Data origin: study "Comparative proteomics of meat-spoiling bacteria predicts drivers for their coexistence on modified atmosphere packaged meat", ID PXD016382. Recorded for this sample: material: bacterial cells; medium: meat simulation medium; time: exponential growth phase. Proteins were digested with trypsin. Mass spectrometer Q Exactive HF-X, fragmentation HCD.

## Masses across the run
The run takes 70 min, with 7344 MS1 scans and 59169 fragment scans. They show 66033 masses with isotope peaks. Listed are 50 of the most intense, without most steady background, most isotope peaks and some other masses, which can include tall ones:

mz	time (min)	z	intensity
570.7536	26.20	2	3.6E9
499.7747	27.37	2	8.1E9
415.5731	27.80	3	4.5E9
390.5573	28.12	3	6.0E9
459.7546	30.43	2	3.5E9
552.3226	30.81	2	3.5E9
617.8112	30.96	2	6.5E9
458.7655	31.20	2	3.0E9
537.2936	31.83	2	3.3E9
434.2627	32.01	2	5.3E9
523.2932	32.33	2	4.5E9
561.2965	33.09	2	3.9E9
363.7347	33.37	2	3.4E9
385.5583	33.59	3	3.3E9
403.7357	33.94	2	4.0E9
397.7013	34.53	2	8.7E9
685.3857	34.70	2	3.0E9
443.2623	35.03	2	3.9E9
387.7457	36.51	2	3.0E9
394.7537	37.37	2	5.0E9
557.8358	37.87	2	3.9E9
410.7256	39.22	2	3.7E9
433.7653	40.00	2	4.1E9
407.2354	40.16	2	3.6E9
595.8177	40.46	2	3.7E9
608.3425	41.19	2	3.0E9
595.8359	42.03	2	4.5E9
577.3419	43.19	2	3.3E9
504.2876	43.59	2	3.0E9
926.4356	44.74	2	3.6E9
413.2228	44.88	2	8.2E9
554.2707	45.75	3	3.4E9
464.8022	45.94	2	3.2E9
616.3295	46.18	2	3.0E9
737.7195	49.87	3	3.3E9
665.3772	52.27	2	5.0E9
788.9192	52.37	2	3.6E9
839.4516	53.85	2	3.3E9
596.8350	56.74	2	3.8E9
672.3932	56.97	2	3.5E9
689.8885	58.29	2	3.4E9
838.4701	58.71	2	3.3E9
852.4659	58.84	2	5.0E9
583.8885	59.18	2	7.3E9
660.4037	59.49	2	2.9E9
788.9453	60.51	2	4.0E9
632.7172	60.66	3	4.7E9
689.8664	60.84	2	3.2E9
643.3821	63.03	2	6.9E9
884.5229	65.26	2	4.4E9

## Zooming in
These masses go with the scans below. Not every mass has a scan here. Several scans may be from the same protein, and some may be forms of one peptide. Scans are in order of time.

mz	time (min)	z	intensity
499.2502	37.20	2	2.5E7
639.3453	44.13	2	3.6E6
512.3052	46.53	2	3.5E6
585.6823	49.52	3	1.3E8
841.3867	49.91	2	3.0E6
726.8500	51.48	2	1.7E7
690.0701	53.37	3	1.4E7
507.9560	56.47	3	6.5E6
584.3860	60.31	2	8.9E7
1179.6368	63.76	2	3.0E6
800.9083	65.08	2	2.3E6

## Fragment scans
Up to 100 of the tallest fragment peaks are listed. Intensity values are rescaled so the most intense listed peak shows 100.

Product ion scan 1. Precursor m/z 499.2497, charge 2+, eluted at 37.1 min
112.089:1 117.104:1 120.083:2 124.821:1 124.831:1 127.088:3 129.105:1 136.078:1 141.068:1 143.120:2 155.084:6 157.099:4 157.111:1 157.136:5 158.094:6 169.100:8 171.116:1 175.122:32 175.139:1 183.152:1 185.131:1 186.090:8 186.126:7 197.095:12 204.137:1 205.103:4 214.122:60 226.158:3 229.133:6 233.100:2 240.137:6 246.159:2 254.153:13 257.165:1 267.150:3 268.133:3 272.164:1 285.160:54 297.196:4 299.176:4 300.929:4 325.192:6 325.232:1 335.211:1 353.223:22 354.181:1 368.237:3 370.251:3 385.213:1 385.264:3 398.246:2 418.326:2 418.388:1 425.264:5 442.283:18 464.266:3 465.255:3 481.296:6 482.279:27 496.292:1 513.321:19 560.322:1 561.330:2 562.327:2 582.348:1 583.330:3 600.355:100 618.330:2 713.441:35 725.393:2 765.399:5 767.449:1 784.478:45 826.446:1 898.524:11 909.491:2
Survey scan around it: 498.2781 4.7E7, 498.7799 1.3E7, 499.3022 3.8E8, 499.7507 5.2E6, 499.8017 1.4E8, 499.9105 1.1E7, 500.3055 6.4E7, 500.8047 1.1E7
Putative peptide: TMFTNEVR
Certainty: favoured
Next best: n/a
Fragment ions: y1 at 175.122; y1-NH3 at 158.094; y6 at 765.399; a2 at 205.103; Imm-F at 120.083; y5 at 618.330; b2 at 233.100; y2-NH3 at 257.165; y3-H2O at 385.213

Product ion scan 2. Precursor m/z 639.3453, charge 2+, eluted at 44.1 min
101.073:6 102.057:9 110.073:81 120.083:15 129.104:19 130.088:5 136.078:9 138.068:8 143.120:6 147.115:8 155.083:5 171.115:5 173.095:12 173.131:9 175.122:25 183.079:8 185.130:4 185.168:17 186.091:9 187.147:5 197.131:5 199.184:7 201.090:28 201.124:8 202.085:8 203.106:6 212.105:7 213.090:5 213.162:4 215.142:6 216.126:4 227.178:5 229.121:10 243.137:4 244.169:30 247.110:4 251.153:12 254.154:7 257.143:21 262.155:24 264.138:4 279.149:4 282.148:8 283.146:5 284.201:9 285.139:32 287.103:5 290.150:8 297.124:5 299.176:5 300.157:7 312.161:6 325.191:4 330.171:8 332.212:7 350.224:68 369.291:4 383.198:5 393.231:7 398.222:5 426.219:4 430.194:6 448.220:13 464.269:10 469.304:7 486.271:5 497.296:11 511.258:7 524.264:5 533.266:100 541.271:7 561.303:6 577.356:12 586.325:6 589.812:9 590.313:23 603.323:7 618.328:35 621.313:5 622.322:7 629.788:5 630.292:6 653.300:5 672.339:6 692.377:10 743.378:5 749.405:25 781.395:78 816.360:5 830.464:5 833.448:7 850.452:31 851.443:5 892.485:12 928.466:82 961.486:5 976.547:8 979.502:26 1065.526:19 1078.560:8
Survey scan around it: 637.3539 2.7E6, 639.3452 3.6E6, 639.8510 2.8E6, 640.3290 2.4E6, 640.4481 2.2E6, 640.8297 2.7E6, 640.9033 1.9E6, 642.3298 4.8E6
Putative peptide: VLHFYGIGESR
Certainty: secure
Next best: n/a
Fragment ions: y9 2+ at 533.266; y8 at 928.466; Imm-H at 110.073; y7 at 781.395; b3 at 350.224; y6 at 618.328; internal HF at 285.139; y1 at 175.122; y2 at 262.155; internal HF-CO at 257.143; y9 at 1065.526; a2 at 185.168; Imm-F at 120.083; y4 at 448.220; internal LH at 251.153; b4 at 497.296; y10 2+ at 589.812; Imm-E at 102.057; Imm-Y at 136.078; b3-H2O at 332.212; y5 at 561.303; internal GI-CO at 143.120; internal GI at 171.115; b7 at 830.464; y9-H2O 2+ at 524.264; internal LHF at 398.222; b2 at 213.162
Probable co-eluting peptide: EAVETGDIAAFR (2+, m/z 639.83): b2 at 201.090; b3 at 300.157; y3 at 393.231; y4 at 464.269; y5 at 577.356; y6 at 692.377; y7 at 749.405; y8 at 850.452; y9 at 979.502; y10 at 1078.560

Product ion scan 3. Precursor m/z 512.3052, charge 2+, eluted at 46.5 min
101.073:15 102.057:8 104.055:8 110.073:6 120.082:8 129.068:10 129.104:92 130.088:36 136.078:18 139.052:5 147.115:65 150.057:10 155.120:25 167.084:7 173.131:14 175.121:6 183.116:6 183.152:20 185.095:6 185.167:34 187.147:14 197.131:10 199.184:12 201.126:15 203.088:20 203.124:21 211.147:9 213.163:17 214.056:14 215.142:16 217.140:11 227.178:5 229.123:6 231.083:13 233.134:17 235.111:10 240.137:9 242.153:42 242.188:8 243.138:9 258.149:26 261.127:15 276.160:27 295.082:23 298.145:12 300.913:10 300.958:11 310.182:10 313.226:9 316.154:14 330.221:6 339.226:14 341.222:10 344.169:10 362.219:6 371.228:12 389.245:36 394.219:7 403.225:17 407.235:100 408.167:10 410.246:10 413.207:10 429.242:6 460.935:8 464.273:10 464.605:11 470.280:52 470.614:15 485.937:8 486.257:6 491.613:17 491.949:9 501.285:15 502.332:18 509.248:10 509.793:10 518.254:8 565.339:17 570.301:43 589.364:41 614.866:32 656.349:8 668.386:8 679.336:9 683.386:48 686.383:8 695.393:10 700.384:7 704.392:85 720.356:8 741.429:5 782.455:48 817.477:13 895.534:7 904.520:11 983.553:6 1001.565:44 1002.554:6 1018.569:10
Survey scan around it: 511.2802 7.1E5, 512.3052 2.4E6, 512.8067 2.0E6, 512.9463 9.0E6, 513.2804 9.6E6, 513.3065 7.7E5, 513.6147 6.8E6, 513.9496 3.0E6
Putative peptide: GAIVLYPYK
Certainty: secure
Next best: n/a
Fragment ions: y3 at 407.235; y1-H2O at 129.104; y1 at 147.115; y5 at 683.386; y6 at 782.455; y4 at 570.301; b3 at 242.153; y1-NH3 at 130.088; Imm-Y at 136.078; a2 at 101.073; b4 at 341.222; y2 at 310.182; b2 at 129.068; a4 at 313.226; y7 at 895.534
Probable co-eluting peptide: M[Oxidation]M[Oxidation]IKPSIDSLLEK (3+, m/z 512.95): y2 at 276.160; b2 at 295.082; y3 at 389.245; b3 at 408.167; y4 at 502.332; y5 at 589.364; y6 at 704.392; b6 at 720.356; y7 at 817.477; y9 at 1001.565

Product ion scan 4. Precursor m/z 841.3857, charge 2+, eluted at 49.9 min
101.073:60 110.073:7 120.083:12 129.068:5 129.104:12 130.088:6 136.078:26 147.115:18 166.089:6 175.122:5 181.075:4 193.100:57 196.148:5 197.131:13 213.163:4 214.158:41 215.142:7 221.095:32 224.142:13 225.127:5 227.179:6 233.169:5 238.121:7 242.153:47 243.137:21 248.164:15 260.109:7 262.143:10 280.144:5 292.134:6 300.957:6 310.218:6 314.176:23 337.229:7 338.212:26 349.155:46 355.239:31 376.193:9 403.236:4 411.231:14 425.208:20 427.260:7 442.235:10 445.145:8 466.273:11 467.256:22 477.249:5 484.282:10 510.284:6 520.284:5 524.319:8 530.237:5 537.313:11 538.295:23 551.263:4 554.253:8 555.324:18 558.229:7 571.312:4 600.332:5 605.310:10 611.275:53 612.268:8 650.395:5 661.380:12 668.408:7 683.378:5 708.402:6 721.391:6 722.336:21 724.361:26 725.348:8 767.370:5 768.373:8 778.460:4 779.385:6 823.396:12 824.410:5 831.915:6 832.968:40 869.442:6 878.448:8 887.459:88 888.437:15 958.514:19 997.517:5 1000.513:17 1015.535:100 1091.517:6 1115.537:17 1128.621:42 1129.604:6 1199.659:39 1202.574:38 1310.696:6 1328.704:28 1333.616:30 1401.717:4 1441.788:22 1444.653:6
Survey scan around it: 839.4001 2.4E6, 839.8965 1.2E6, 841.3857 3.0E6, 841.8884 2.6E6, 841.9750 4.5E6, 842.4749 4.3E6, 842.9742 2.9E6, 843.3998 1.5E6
Putative peptide: GYQMSDIYIGEYDK
Certainty: secure
Next best: n/a
Fragment ions: Imm-Q at 101.073; a2 at 193.100; y5 at 611.275; b3 at 349.155; y10 at 1202.574; b2 at 221.095; y11 at 1333.616; y6 at 724.361; Imm-Y at 136.078; y12-H2O 2+ at 722.336; y3 at 425.208; y1 at 147.115; y9 at 1115.537; y8 at 1000.513; y1-H2O at 129.104; y2 at 262.143; y4 at 554.253; y1-NH3 at 130.088; y12-NH3 at 1444.653
Probable co-eluting peptide: QLLEALGAPEHLYTK (2+, m/z 841.97): b2 at 242.153; y2 at 248.164; b3 at 355.239; y3 at 411.231; b4 at 484.282; b5 at 555.324; y5 at 661.380; b6 at 668.408; y8 at 958.514; y9 at 1015.535; y10 at 1128.621; y11 at 1199.659; y12 at 1328.704; y13 at 1441.788

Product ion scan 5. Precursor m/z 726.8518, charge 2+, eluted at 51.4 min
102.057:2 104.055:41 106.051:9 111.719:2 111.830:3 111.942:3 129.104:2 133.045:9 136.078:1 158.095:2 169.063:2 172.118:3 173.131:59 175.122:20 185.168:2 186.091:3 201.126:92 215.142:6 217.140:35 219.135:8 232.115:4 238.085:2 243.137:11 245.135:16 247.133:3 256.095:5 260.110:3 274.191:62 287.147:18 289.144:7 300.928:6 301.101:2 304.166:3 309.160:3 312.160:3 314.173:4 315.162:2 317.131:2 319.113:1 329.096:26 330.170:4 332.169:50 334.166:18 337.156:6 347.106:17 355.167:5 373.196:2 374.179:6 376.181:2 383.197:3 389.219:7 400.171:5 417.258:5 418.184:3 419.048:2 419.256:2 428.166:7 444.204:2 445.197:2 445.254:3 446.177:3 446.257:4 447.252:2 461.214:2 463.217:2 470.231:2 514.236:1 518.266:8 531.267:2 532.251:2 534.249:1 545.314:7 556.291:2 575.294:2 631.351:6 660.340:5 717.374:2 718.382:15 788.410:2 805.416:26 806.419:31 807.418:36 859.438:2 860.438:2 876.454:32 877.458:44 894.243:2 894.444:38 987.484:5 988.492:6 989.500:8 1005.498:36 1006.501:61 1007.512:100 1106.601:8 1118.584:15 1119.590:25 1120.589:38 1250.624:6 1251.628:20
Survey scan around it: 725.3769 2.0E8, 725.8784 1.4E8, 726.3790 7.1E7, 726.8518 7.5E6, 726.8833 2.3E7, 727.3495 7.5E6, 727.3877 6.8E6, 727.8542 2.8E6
Putative peptide: EGC[Carbamidomethyl]VLSFDQLER
Certainty: secure
Next best: n/a
Fragment ions: y7 at 894.444; y6 at 807.418; b3-H2O at 329.096; y1 at 175.122; b3 at 347.106; Imm-C(cam) at 133.045; y9 at 1106.601; y4 at 545.314; b4-H2O at 428.166; y5 at 660.340; b4 at 446.177; a4 at 418.184; y2 at 304.166; b2-H2O at 169.063; a1 at 102.057; y1-NH3 at 158.095; a3 at 319.113
Probable co-eluting peptide: SLMIEASSIEDVR (2+, m/z 725.37): b2 at 201.126; y2 at 274.191; b3 at 332.169; y3 at 389.219; b4 at 445.254; y4 at 518.266; y5 at 631.351; y6 at 718.382; y7 at 805.416; y8 at 876.454; y9 at 1005.498; y10 at 1118.584

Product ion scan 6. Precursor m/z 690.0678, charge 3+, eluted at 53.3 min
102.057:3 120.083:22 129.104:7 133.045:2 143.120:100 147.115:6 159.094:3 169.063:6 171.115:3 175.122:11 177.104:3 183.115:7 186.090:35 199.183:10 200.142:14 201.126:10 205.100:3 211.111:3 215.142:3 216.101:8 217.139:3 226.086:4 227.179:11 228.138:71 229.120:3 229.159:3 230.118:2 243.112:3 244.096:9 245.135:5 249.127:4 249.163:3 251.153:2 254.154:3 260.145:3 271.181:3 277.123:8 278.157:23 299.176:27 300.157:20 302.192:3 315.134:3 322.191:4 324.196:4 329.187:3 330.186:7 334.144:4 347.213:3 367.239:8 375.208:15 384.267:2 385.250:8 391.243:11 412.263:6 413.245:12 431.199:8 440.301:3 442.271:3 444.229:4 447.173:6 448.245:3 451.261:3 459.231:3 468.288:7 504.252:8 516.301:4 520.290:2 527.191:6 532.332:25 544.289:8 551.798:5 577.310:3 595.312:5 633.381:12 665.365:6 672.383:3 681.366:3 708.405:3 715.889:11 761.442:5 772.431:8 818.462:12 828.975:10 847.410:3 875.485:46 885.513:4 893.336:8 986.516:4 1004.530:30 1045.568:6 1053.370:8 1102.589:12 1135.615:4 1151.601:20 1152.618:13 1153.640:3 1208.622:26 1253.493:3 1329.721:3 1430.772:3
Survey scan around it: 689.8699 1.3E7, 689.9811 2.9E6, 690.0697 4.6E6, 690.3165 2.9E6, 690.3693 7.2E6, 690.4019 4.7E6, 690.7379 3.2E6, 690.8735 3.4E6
Putative peptide: ANLIIITGGLGPTQDDLTKK
Certainty: probable
Next best: n/a
Fragment ions: b2 at 186.090; b3 at 299.176; y10 at 1102.589; y14 2+ at 715.889; y16 2+ at 828.975; y15 2+ at 772.431; y1-H2O at 129.104; y13 2+ at 665.365; b4 at 412.263; y1 at 147.115; y9 at 1045.568; b2-NH3 at 169.063; y10 2+ at 551.798; y17 2+ at 885.513; a3 at 271.181; y14 at 1430.772; y13 at 1329.721; a4 at 384.267

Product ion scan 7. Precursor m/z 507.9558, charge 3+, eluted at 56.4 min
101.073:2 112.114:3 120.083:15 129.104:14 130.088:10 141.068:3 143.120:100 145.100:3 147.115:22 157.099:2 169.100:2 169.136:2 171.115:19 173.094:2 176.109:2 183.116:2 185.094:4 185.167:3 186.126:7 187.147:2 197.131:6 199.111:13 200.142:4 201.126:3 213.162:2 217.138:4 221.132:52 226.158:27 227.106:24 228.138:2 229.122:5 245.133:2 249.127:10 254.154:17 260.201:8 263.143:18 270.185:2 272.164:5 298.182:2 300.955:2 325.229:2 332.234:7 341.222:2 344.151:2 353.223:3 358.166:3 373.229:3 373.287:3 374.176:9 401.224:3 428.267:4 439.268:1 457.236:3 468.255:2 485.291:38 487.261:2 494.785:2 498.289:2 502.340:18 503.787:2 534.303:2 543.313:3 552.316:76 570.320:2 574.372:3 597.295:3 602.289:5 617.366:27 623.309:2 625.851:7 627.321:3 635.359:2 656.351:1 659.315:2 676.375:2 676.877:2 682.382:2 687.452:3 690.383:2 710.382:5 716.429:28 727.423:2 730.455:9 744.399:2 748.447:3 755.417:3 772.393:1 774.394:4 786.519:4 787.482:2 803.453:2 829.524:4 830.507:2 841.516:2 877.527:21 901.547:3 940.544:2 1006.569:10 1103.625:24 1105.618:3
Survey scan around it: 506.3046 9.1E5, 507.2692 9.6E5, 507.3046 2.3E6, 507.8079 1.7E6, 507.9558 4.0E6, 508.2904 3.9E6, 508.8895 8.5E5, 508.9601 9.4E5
Putative peptide: GITFPEFIDGIGKK
Certainty: secure
Next best: n/a
Fragment ions: a2 at 143.120; y10 2+ at 552.316; internal TF-CO at 221.132; y6 at 617.366; y10 at 1103.625; internal PE at 227.106; y1 at 147.115; y8 at 877.527; b2 at 171.115; y5 at 502.340; b3-H2O at 254.154; Imm-F at 120.083; y1-H2O at 129.104; internal PE-CO at 199.111; internal TF at 249.127; y1-NH3 at 130.088; y9 at 1006.569; internal FPE at 374.176; y7 at 730.455; y3 at 332.234; y11 2+ at 625.851; internal GK at 186.126; internal ID at 229.122; b3 at 272.164; internal PEFID at 602.289; b7-H2O at 774.394; internal FP-CO at 217.138; y10-H2O 2+ at 543.313; internal ID-CO at 201.126; b4-H2O at 401.224; b6-H2O at 627.321; internal GIG at 228.138; internal PEFI at 487.261; internal FP at 245.133; internal PEFIDG at 659.315; y12 2+ 13C at 676.877; y12 2+ at 676.375; y9-H2O 2+ at 494.785; y9 2+ at 503.787; y8 2+ at 439.268

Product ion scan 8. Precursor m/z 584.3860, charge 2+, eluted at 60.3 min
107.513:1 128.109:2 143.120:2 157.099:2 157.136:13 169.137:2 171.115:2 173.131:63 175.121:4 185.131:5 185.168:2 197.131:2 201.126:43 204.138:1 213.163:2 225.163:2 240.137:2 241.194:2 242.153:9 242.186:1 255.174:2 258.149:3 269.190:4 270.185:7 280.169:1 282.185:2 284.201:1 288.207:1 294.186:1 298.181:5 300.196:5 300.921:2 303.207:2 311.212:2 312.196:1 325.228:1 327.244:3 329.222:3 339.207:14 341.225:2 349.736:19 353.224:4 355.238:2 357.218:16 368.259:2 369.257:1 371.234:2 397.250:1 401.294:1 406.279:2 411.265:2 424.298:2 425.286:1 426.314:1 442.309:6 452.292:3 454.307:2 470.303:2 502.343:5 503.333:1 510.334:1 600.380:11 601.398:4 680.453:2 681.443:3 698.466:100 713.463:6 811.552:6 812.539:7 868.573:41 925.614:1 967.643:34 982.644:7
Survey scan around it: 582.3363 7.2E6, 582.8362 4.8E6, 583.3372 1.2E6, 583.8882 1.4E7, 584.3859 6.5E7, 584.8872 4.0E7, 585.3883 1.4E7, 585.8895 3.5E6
Putative peptide: SIVGLPVTLLR
Certainty: secure
Next best: n/a
Fragment ions: y6 at 698.466; a2 at 173.131; b2 at 201.126; y8 at 868.573; y9 at 967.643; y6 2+ at 349.736; b4 at 357.218; b4-H2O at 339.207; internal IVG at 270.185; a5 at 442.309; y7 at 811.552; internal PVT at 298.181; y4 at 502.343; b3 at 300.196; y1 at 175.121; b5-H2O at 452.292; a4 at 329.222; y6-NH3 at 681.443; internal LPVT at 411.265; internal VG at 157.099; y7 2+ at 406.279; internal PV-CO at 169.137; internal GL-CO at 143.120; b5 at 470.303; internal IV at 213.163; internal IV-CO at 185.168; b3-H2O at 282.185; y6-NH3 2+ at 341.225; internal PV at 197.131; y6-H2O at 680.453; internal GL at 171.115; y2 at 288.207; y3 at 401.294; internal PVT-H2O at 280.169

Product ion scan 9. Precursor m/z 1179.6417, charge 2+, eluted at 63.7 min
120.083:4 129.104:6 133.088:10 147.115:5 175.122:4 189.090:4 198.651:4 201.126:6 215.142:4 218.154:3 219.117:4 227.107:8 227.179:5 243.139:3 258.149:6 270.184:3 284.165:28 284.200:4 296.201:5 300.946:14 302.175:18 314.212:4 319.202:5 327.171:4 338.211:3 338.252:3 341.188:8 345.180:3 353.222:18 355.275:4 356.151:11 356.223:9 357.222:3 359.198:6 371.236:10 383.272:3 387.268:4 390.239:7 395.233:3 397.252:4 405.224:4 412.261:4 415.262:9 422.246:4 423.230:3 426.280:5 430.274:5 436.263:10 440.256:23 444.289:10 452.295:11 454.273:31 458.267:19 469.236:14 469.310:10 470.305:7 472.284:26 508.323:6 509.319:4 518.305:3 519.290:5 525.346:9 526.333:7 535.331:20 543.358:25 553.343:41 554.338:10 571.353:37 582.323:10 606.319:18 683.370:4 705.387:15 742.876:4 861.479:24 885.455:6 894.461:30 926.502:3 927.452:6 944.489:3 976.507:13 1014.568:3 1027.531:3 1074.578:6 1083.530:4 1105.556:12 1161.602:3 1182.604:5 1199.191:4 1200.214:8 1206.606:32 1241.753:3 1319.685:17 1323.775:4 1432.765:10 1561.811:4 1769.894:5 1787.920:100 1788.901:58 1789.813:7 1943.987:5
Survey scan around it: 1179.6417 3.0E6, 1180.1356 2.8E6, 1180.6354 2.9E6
Putative peptide: TSLLGVPEELLTEN[Deamidated]GVVSEATAK
Certainty: secure
Next best: n/a
Fragment ions: y17 at 1787.920; b6-H2O at 553.343; b6 at 571.353; y12 at 1206.606; b5-H2O at 454.273; y17 2+ at 894.461; b3-H2O at 284.165; b5 at 472.284; a6 at 543.358; y9 at 861.479; y6 at 606.319; b3 at 302.175; y13 at 1319.685; y7 at 705.387; internal PEEL at 469.236; y10 at 976.507; y11 at 1105.556; internal PEE at 356.151; internal PEELL at 582.323; internal SLLG at 371.236; y14 at 1432.765; a5 at 444.289; b4 at 415.262; internal ELL at 356.223; internal PE at 227.107; y4 at 390.239; y2-NH3 at 201.126; y17-H2O 2+ at 885.455; y1-H2O at 129.104; y1 at 147.115; y19 at 1943.987; y3 at 319.202; internal SLL-H2O at 296.201; y5 at 519.290; internal LL at 227.179; y17-H2O at 1769.894; y15 at 1561.811; b4-H2O at 397.252; internal SLL at 314.212; internal PEELLT at 683.370; b2 at 189.090; internal LLG at 284.200; a4 at 387.268; internal LT at 215.142; internal ELL-H2O at 338.211; y2 at 218.154; internal LGV at 270.184; internal LLGV at 383.272; b9 at 926.502; internal EL at 243.139

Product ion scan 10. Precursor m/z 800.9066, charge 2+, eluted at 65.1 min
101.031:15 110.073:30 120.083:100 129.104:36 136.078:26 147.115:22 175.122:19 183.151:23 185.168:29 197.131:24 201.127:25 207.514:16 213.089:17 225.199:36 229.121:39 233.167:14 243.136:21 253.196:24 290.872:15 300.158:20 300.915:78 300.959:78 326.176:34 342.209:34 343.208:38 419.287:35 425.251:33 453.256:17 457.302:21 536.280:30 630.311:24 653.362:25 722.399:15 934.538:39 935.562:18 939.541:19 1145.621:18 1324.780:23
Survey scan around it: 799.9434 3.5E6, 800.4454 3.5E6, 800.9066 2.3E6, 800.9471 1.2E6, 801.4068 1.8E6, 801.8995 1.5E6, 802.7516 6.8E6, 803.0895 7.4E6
Putative peptide: no peptide assigned

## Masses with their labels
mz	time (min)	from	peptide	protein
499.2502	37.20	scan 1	TMFTNEVR (uncertain)	cinA, if the peptide is right
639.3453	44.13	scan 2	VLHFYGIGESR	cinA
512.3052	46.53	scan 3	GAIVLYPYK	DUF421 domain-containing protein (A0A1D2KET9)
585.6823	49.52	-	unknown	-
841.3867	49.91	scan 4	GYQMSDIYIGEYDK	DUF421 domain-containing protein (A0A1D2KET9)
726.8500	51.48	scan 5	EGC[Carbamidomethyl]VLSFDQLER	Uncharacterized protein (A0A1D2LE98)
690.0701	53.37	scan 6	ANLIIITGGLGPTQDDLTKK	cinA
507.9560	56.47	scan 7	GITFPEFIDGIGKK	Uncharacterized protein (A0A1D2LE98)
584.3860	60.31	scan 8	SIVGLPVTLLR	Uncharacterized protein (A0A1D2LE98)
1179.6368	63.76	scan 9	TSLLGVPEELLTEN[Deamidated]GVVSEATAK	cinA
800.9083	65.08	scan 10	unknown	-

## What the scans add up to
- Scans 2, 6 and 9: 3 peptides of Putative competence-damage inducible protein (cinA, A0A1D2L7N7). These scans cover residues 60-79, 182-192 and 312-334 of its 418 residues. Scan 1 may belong here too.
- Scans 3 and 4: 2 peptides of DUF421 domain-containing protein (BTBSAS_50091, A0A1D2KET9). These scans cover residues 187-209 of its 209 residues.
- Scans 5, 7 and 8: 3 peptides of Uncharacterized protein (BTBSAS_10172, A0A1D2LE98). These scans cover residues 27-40, 181-191 and 199-210 of its 258 residues.